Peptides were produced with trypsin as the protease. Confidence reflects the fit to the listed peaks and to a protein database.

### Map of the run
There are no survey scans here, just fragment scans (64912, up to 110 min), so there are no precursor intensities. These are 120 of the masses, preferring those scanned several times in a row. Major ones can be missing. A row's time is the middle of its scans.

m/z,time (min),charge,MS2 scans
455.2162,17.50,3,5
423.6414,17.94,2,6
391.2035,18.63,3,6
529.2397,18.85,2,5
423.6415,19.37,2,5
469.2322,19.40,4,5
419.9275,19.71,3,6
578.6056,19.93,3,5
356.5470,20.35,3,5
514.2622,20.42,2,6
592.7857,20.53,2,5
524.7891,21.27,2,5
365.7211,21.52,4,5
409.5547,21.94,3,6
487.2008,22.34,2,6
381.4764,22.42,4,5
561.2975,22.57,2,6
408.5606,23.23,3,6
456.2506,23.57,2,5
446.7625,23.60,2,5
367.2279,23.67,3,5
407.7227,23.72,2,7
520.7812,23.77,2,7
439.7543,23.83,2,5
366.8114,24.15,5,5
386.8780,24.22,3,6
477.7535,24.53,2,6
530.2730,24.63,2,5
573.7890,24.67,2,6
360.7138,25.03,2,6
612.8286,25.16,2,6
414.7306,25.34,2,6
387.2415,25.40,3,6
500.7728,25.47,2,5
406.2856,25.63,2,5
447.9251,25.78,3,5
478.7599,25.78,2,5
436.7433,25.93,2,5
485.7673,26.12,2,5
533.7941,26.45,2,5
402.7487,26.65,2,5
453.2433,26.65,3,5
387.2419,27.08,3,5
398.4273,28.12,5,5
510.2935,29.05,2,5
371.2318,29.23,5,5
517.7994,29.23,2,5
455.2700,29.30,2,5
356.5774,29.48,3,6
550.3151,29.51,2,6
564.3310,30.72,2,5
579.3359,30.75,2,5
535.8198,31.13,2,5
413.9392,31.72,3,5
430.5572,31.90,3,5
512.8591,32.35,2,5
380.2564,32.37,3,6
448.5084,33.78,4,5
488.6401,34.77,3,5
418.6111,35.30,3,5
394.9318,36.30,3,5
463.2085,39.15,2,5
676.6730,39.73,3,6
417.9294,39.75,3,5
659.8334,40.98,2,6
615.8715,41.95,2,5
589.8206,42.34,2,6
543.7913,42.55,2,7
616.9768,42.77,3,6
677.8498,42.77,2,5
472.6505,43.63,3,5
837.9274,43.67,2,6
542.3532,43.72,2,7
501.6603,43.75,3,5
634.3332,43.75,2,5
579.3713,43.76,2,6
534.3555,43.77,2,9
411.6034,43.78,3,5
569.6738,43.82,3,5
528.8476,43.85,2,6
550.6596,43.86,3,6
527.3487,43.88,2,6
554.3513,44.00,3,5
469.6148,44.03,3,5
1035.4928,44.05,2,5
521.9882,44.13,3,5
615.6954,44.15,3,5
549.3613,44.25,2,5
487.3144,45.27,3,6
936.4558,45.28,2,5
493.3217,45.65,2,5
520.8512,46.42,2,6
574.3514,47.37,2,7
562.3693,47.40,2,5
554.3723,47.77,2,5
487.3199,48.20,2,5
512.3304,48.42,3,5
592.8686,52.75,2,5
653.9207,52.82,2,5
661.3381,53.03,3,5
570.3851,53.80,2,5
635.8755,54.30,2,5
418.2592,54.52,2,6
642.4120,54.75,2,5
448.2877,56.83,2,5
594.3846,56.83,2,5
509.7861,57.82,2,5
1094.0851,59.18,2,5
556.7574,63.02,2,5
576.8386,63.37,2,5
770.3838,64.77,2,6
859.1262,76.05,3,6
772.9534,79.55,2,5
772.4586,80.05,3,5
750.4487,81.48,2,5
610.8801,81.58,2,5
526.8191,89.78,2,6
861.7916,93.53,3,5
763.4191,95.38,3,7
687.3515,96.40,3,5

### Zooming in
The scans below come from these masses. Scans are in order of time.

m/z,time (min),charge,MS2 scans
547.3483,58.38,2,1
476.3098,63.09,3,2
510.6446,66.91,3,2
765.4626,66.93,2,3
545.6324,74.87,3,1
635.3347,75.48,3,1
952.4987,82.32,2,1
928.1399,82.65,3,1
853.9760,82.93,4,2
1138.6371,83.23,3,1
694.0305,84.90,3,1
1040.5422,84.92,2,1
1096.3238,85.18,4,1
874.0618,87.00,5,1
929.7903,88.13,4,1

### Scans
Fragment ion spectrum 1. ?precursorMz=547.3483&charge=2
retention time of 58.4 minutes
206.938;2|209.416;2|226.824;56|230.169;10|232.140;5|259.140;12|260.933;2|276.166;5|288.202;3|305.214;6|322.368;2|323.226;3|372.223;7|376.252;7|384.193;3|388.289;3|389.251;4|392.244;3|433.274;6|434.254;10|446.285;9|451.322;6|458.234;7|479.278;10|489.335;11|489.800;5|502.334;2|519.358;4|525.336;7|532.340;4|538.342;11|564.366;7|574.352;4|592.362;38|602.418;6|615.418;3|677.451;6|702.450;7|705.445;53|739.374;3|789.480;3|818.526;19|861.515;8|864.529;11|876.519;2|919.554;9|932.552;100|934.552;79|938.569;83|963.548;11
Labelled peaks:
259.140,y2-NH3
276.166,y2
305.214,cleaved tag
372.223,y3-NH3
389.251,y3
392.244,b1
479.278,b2
502.334,y4
538.342,prec-H2O++
564.366,a3
574.352,b3-H2O
592.362,b3
615.418,y5
677.451,a4
702.450,y6
705.445,b4
818.526,b5
Sequence: (tmtpro)-SSLLLTR, 0.75 or another sequence or form, 0.25

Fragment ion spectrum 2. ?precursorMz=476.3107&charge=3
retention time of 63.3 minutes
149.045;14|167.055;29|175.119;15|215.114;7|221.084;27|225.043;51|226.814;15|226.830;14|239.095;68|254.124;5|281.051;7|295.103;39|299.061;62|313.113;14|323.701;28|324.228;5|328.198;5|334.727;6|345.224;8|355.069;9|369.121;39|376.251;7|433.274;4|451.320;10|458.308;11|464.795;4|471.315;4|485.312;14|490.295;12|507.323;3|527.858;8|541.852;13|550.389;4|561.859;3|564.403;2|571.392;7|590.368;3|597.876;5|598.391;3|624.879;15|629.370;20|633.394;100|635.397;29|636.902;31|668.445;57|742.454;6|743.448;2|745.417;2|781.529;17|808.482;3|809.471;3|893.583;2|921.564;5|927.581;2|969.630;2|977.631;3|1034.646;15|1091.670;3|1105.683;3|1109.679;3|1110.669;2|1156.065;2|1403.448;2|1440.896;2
Labelled peaks:
175.119,y1
215.114,y2-NH3
323.701,b4++
324.228,int IPL
328.198,y3-NH3
334.727,y6++
345.224,y3
376.251,b1
433.274,b2
458.308,y4
485.312,b7++
490.295,b3
541.852,b8++
571.392,y5
598.391,b9++
629.370,b4-NH3
668.445,y6
742.454,b5-NH3
781.529,y7
977.631,y9-NH3
1034.646,y10-NH3
Sequence: (tmtpro)-AGGRIPLIIGR, 0.99

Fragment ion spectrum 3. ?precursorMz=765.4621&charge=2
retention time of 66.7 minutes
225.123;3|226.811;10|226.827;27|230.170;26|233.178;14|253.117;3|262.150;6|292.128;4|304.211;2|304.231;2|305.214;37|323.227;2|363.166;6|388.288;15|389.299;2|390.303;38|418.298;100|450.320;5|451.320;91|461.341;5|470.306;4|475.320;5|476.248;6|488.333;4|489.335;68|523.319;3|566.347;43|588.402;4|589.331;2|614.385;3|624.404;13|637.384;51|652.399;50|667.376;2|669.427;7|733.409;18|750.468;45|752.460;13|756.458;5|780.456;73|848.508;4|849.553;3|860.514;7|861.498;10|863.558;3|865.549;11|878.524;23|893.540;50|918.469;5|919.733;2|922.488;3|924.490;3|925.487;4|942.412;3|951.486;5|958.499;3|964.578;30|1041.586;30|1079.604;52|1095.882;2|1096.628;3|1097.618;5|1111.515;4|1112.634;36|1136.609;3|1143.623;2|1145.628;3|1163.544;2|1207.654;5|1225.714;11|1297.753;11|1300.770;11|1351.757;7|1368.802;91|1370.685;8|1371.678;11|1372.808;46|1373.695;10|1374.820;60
Labelled peaks:
292.128,int YQ
305.214,cleaved tag
363.166,int AYQ
390.303,a1
418.298,b1
451.320,y1
461.341,a2
476.248,int AYQL
489.335,b2
566.347,y2
624.404,a3
637.384,y3
652.399,b3
750.468,y4
752.460,a4
756.458,prec-H2O++
780.456,b4
860.514,y5-H2O
861.498,y5-NH3
865.549,a5
878.524,y5
893.540,b5
964.578,b6
1041.586,y6
1079.604,b7
1112.634,y7
Sequence: (tmtpro)-LAYQLADK(tmtpro), 0.99

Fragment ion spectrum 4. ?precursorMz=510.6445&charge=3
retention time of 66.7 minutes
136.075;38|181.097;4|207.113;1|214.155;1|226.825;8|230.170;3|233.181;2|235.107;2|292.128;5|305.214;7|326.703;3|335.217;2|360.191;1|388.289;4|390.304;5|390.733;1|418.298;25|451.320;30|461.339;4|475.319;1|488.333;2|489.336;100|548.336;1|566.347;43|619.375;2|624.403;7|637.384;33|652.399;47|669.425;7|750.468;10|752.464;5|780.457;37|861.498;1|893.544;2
The same neutral mass as scan 3, at another charge and at about the same time. The peaks in common include scan 3's b2, b3, b4, b5, y1, y2, y3 and y4.
Labelled peaks:
136.075,immonium Y
207.113,int AY-CO
235.107,int AY
292.128,int YQ
305.214,cleaved tag
390.304,a1
418.298,b1
451.320,y1
461.339,a2
489.336,b2
548.336,y2-H2O
566.347,y2
619.375,y3-H2O
624.403,a3
637.384,y3
652.399,b3
750.468,y4
752.464,a4
780.457,b4
861.498,y5-NH3
893.544,b5
Sequence: (tmtpro)-LAYQLADK(tmtpro), 0.99

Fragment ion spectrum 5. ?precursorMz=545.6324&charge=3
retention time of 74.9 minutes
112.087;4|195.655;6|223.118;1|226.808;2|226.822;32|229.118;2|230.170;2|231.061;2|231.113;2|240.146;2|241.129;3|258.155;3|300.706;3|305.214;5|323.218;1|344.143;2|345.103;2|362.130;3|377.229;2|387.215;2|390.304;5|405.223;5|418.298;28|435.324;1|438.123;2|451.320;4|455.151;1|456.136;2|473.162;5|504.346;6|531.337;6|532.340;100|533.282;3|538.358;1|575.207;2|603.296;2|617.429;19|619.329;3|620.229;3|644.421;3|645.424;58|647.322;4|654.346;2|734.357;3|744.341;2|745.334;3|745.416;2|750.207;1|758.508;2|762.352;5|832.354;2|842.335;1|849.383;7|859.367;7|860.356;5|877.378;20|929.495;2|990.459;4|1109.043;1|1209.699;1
Labelled peaks:
112.087,immonium R-NH3
229.118,int LD
231.061,int DD
231.113,int FT(-h2o)
240.146,y2-H2O
241.129,y2-NH3
258.155,y2
305.214,cleaved tag
344.143,int LDD
345.103,int DDN
387.215,y3-H2O
390.304,a1
405.223,y3
418.298,b1
473.162,int DDNQ
504.346,a2
532.340,b2
533.282,y4
617.429,a3
645.424,b3
647.322,y5
744.341,y6-H2O
758.508,b4
762.352,y6
859.367,y7-H2O
860.356,y7-NH3
877.378,y7
990.459,y8
Sequence: (tmtpro)-INLLDDNQFT(-h2o)R, 0.90

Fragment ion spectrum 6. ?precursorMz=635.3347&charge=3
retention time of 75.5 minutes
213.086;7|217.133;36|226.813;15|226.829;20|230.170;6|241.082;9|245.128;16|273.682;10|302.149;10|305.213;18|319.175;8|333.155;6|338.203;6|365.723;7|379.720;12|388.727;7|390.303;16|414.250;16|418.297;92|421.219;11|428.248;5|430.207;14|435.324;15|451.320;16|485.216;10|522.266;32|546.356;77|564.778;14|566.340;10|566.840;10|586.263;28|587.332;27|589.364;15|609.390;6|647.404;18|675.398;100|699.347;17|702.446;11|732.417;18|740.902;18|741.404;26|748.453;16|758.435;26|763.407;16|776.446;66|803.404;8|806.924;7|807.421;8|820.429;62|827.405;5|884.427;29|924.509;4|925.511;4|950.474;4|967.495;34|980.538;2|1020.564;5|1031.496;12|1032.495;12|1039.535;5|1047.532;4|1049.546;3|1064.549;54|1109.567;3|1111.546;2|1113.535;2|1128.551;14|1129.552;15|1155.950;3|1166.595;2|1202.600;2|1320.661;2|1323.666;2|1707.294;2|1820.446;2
Labelled peaks:
217.133,int PF-CO
245.128,int PF
302.149,int PFG
305.213,cleaved tag
333.155,int FGQ
390.303,a1
418.297,b1
421.219,y3-CH4SO
430.207,int PFGQ
485.216,y3
522.266,y4-CH4SO
546.356,b2
564.778,y9++
586.263,y4
647.404,a3
675.398,b3
699.347,y5
748.453,a4
758.435,b4-H2O
763.407,y6-CH4SO
776.446,b4
820.429,y7-CH4SO
827.405,y6
884.427,y7
967.495,y8-CH4SO
1020.564,b6
1031.496,y8
1032.495,y8 M+1
1064.549,y9-CH4SO
1128.551,y9
1129.552,y9 M+1
Sequence: (tmtpro)-LQETPFGQLTYM(ox)R, 0.99

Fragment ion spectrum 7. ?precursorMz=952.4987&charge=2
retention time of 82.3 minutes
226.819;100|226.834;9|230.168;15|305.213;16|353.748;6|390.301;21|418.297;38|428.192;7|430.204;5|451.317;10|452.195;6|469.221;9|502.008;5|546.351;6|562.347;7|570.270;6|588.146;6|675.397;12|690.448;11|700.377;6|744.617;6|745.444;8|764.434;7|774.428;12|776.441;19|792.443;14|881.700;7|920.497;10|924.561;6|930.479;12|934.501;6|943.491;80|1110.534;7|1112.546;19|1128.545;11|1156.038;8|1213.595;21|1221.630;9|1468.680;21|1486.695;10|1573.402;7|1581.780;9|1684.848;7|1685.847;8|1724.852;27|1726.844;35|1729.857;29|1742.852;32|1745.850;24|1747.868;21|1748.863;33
Labelled peaks:
305.213,cleaved tag
390.301,a1
418.297,b1
452.195,y3-NH3
469.221,y3
546.351,b2
570.270,y4
675.397,b3
776.441,b4
943.491,prec-H2O++
1110.534,y9-H2O
1128.545,y9
1221.630,b8
1468.680,y12-H2O
1486.695,y12
1729.857,b12
Sequence: (tmtpro)-LQETP(ox)FGQLTYMR, 0.40 or another sequence or form, 0.60

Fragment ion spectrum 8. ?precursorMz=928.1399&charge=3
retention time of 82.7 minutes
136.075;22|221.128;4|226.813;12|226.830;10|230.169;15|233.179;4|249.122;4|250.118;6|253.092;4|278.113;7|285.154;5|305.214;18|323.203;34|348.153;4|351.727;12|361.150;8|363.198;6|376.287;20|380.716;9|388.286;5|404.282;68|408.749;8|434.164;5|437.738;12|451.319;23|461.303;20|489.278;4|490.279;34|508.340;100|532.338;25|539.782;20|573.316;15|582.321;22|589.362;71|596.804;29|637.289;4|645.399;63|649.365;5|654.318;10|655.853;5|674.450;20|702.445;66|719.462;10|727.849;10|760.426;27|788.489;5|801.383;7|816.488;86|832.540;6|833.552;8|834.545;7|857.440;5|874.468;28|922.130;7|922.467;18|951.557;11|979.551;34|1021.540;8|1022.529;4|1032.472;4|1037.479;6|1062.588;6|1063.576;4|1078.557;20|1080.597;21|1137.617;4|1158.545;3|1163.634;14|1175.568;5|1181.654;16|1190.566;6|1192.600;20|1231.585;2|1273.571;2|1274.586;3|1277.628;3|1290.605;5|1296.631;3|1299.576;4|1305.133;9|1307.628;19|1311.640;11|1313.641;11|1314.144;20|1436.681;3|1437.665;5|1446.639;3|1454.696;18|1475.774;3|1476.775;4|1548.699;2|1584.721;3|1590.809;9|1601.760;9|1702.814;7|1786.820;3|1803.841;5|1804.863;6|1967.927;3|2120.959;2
Labelled peaks:
136.075,immonium Y
221.128,int TF-CO
249.122,int TF
250.118,int NY-CO
253.092,int DH
278.113,int NY
285.154,int GIN
305.214,cleaved tag
323.203,y3++
376.287,a1
380.716,y4++
404.282,b1
434.164,int FDNG
437.738,y5++
451.319,y1
461.303,b2
508.340,y2
532.338,b3
539.782,y7++
589.362,b4
596.804,y8++
645.399,y3
654.318,y9++
674.450,a5
702.445,b5
727.849,y10++
760.426,y4
788.489,a6
801.383,y11++
816.488,b6
857.440,y5-NH3
874.468,y5
922.130,prec-H2O+++
922.467,prec-NH3+++
951.557,a7
979.551,b7
1021.540,y6
1032.472,y15-NH3++
1062.588,b8-H2O
1063.576,b8-NH3
1078.557,y7
1080.597,b8
1163.634,b9-H2O
1175.568,y8-NH3
1181.654,b9
1192.600,y8
1290.605,y9-NH3
1307.628,y9
1436.681,y10-H2O
1437.665,y10-NH3
1454.696,y10
1475.774,b11
1476.775,b11 M+1
1590.809,b12
1601.760,y11
1702.814,y12
1786.820,y13-NH3
Sequence: (tmtpro)-VGAGINYTTFFDNGFNDHGK(tmtpro), 0.99

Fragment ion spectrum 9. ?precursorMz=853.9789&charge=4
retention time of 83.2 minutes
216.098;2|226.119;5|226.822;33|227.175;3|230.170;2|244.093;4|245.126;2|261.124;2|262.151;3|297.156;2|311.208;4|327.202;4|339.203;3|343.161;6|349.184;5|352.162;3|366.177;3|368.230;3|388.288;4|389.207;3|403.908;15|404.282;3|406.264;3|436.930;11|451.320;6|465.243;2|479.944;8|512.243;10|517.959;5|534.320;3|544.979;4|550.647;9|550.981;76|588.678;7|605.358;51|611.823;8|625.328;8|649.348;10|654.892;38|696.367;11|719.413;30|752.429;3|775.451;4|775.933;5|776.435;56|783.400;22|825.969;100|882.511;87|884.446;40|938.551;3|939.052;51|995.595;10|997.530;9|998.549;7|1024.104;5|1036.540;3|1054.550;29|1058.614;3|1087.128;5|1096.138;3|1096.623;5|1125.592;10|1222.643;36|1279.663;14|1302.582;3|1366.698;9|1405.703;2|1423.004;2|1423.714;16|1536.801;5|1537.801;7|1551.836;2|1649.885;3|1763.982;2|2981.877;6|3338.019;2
Labelled peaks:
216.098,int QD-CO
226.119,int GPA
227.175,int II
244.093,int QD
245.126,y2-NH3
262.151,y2
327.202,int NVI
339.203,int PAGL
343.161,int VEN
349.184,y3
406.264,b1
512.243,y4
534.320,b2
605.358,b5++
611.823,y12++
625.328,y5
649.348,b3
654.892,b6++
696.367,y6
719.413,b7++
776.435,b8++
783.400,y7
825.969,b9++
882.511,b10++
884.446,y8
939.052,b11++
995.595,b12++
997.530,y9
1024.104,b13++
1036.540,y10-H2O
1054.550,y10
1058.614,b14-H2O++
1087.128,b15-H2O++
1096.138,b15++
1125.592,y11
1222.643,y12
1279.663,y13
1366.698,y14
1405.703,y15-H2O
1423.714,y15
1536.801,y16
1537.801,y16 M+1
1649.885,y17
Sequence: (tmtpro)-TQDQK(tmtpro)VENVIIIGSGPAGLTSAIYSSR, 0.99

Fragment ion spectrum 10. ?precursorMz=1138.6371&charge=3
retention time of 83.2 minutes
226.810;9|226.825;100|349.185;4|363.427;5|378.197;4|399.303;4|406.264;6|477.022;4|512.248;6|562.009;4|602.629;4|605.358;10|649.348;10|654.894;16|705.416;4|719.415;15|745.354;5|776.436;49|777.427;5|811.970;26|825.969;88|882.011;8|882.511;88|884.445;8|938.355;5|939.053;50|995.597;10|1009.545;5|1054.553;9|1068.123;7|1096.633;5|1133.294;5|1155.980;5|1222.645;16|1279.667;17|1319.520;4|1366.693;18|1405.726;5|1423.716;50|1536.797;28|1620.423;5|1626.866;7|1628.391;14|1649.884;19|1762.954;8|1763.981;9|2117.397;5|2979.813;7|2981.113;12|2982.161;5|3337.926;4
Labelled peaks:
349.185,y3
406.264,b1
512.248,y4
605.358,b5++
649.348,b3
654.894,b6++
719.415,b7++
776.436,b8++
825.969,b9++
882.511,b10++
884.445,y8
939.053,b11++
995.597,b12++
1054.553,y10
1222.645,y12
1279.667,y13
1366.693,y14
1423.716,y15
1536.797,y16
1649.884,y17
1762.954,y18
Sequence: (tmtpro)-TQDQK(tmtpro)VENVIIIGSGPAGLTSAIYSSR picked at isotope +1, 0.99

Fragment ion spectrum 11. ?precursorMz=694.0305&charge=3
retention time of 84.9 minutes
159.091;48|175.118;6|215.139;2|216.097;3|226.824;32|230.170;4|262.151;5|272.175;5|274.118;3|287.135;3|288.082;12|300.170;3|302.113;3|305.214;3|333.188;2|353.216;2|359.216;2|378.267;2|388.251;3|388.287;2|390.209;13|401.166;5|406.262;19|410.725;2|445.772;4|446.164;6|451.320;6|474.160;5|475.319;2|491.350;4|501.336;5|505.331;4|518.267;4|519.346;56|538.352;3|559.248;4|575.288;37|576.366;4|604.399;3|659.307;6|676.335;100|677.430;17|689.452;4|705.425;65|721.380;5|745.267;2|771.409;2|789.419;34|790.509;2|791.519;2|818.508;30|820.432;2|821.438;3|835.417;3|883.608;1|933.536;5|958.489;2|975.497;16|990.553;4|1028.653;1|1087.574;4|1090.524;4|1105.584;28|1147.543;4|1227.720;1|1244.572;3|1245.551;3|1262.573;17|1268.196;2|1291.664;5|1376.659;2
Labelled peaks:
159.091,immonium W
175.118,y1
215.139,int IT
216.097,int GAS
262.151,y2
272.175,int LW-CO
274.118,int DW-CO
287.135,int TGQ
288.082,int N(deam)GD
300.170,int LW
302.113,int DW
305.214,cleaved tag
333.188,y3
378.267,a1
390.209,y4
401.166,int IN(deam)GD
406.262,b1
474.160,int N(deam)GDW
491.350,a2
501.336,b2-H2O
518.267,y5
519.346,b2
575.288,y6
659.307,y7-NH3
676.335,y7
677.430,a3
705.425,b3
771.409,y8-H2O
789.419,y8
790.509,a4
791.519,a4 M+1
818.508,b4
933.536,b5
975.497,y9
990.553,b6
1087.574,b7-H2O
1090.524,y10
1105.584,b7
1147.543,y11
1244.572,y12-H2O
1245.551,y12-NH3
1262.573,y12
1291.664,b8
Sequence: (tmtpro)-TLWIN(deam)GDWITGQGASR, 0.99

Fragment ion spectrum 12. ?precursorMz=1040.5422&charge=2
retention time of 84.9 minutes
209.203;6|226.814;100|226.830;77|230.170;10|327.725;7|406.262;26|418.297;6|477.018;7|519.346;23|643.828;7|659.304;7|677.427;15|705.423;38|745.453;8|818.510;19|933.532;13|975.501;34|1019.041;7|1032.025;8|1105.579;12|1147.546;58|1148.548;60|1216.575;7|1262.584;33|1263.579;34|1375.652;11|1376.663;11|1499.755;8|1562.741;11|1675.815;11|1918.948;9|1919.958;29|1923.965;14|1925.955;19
The same neutral mass as scan 11, in a different charge state and at about the same time. The peaks in common include scan 11's b2, b3, b4, b5, b7, y9, y11 and y12.
Labelled peaks:
406.262,b1
519.346,b2
659.304,y7-NH3
677.427,a3
705.423,b3
818.510,b4
933.532,b5
975.501,y9
1032.025,prec-NH3++
1105.579,b7
1147.546,y11
1148.548,y11 M+1
1262.584,y12
1263.579,y12 M+1
1375.652,y13
1376.663,y13 M+1
Sequence: (tmtpro)-TLWIN(deam)GDWITGQGASR, 0.90

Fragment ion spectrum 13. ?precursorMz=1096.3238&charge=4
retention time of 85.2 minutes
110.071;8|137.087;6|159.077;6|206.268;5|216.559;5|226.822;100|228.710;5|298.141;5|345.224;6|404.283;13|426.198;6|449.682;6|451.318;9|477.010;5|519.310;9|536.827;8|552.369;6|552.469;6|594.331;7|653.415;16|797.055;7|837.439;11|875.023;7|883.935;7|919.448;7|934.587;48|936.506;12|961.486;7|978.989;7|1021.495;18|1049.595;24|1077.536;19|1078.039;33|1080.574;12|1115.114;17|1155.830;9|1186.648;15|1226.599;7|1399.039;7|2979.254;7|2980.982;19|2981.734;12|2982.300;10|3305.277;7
Labelled peaks:
110.071,immonium H
298.141,int PAE
404.283,b1
426.198,int PAEQ
451.318,y1
519.310,b2
552.369,y2
653.415,y3
837.439,b5
934.587,y6
936.506,b6
1049.595,b7
1077.536,b17++
1078.039,b17++ M+1
1115.114,y18++
1186.648,b8
Sequence: (tmtpro)-VN(deam)GFNVLHPM(ox)GYDAFGLPAEQYAIQTGVHPAITTK(tmtpro), 0.85 or another sequence or form, 0.15

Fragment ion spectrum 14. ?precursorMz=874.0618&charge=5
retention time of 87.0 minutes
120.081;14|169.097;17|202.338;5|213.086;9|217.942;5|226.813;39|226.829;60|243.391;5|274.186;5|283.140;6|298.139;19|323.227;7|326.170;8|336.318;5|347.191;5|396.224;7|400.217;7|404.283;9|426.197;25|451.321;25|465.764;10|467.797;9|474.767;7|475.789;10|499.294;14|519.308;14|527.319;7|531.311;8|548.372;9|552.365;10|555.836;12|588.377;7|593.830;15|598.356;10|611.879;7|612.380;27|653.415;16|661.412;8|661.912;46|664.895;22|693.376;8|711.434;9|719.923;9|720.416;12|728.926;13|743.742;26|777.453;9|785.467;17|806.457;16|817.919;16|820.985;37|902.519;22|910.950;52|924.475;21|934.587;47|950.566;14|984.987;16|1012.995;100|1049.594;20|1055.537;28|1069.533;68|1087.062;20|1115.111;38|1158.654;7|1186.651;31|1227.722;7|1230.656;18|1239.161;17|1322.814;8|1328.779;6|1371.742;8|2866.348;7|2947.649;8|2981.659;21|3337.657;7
Against scan 13, this peptide measures about 15.99 Da lighter. Shared peaks include scan 13's b2, b7, b8, y1, y2, y3, y6 and y18++. Moved by the same mass, divided by the ion's charge: scan 13's b17++ to 1069.533.
Labelled peaks:
120.081,immonium F
169.097,int PA
298.139,int PAE
400.217,int IQTG
404.283,b1
426.197,int PAEQ
451.321,y1
467.797,y6++
519.308,b2
527.319,y7-H2O++
552.365,y2
593.830,b8++
653.415,y3
664.895,y10++
719.923,y11-H2O++
720.416,y11-NH3++
728.926,y11++
743.742,y18+++
785.467,y12++
817.919,b12++
820.985,y13++
902.519,y14++
910.950,b14++
934.587,y6
1012.995,b16++
1049.594,b7
1069.533,b17++
1115.111,y18++
1158.654,a8
1186.651,b8
1328.779,y10
Sequence: (tmtpro)-VN(deam)GFNVLHPMGYDAFGLPAEQYAIQTGVHPAITTK(tmtpro), 0.98

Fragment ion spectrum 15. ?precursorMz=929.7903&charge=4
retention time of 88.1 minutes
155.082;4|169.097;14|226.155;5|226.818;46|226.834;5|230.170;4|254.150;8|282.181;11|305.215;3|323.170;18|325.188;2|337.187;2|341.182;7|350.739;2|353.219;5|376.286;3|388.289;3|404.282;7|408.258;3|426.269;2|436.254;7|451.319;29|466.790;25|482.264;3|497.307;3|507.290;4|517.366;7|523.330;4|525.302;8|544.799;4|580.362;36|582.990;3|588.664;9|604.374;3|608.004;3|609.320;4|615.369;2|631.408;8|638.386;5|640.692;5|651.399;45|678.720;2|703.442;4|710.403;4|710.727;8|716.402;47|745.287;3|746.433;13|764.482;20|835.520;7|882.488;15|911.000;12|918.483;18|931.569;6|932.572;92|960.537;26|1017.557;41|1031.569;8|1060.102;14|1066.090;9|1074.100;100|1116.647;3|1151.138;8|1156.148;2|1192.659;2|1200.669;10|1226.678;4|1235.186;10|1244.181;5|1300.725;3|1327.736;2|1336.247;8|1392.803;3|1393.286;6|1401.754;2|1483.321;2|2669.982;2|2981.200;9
Labelled peaks:
155.082,int PG
169.097,int PA
254.150,int PGV
282.181,int ALP
305.215,cleaved tag
325.188,int NLP
341.182,int PGVS
353.219,int ALPA
376.286,a1
404.282,b1
451.319,y1
466.790,y6++
517.366,b2
523.330,y7++
525.302,int PGVSIA
580.362,y2
604.374,int NK(tmtpro)G
631.408,b3
651.399,y3
703.442,int NK(tmtpro)GV
746.433,b4
764.482,y4
835.520,y5
882.488,b11++
911.000,b12++
918.483,b6
932.572,y6
960.537,b13++
1017.557,b14++
1031.569,b7
1074.100,b15++
1151.138,b17++
1200.669,b18++
1235.186,b19-H2O++
1244.181,b19++
1300.725,b20++
1327.736,b21-NH3++
1336.247,b21++
Sequence: (tmtpro)-VLNN(deam)GDLGENK(tmtpro)GVNLPGVSIALPALAEK(tmtpro), 0.98

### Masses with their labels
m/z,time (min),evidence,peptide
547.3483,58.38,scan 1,(tmtpro)-SSLLLTR (uncertain)
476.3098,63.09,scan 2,(tmtpro)-AGGRIPLIIGR
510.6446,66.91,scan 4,(tmtpro)-LAYQLADK(tmtpro)
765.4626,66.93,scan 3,(tmtpro)-LAYQLADK(tmtpro)
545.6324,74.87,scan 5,(tmtpro)-INLLDDNQFT(-h2o)R
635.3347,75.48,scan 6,(tmtpro)-LQETPFGQLTYM(ox)R
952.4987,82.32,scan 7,(tmtpro)-LQETP(ox)FGQLTYMR (only a guess)
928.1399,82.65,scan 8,(tmtpro)-VGAGINYTTFFDNGFNDHGK(tmtpro)
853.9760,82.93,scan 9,(tmtpro)-TQDQK(tmtpro)VENVIIIGSGPAGLTSAIYSSR
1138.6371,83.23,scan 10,(tmtpro)-TQDQK(tmtpro)VENVIIIGSGPAGLTSAIYSSR picked at isotope +1
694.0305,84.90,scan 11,(tmtpro)-TLWIN(deam)GDWITGQGASR
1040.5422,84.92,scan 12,(tmtpro)-TLWIN(deam)GDWITGQGASR
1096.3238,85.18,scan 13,(tmtpro)-VN(deam)GFNVLHPM(ox)GYDAFGLPAEQYAIQTGVHPAITTK(tmtpro)
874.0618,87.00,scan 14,(tmtpro)-VN(deam)GFNVLHPMGYDAFGLPAEQYAIQTGVHPAITTK(tmtpro)
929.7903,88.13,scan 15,(tmtpro)-VLNN(deam)GDLGENK(tmtpro)GVNLPGVSIALPALAEK(tmtpro)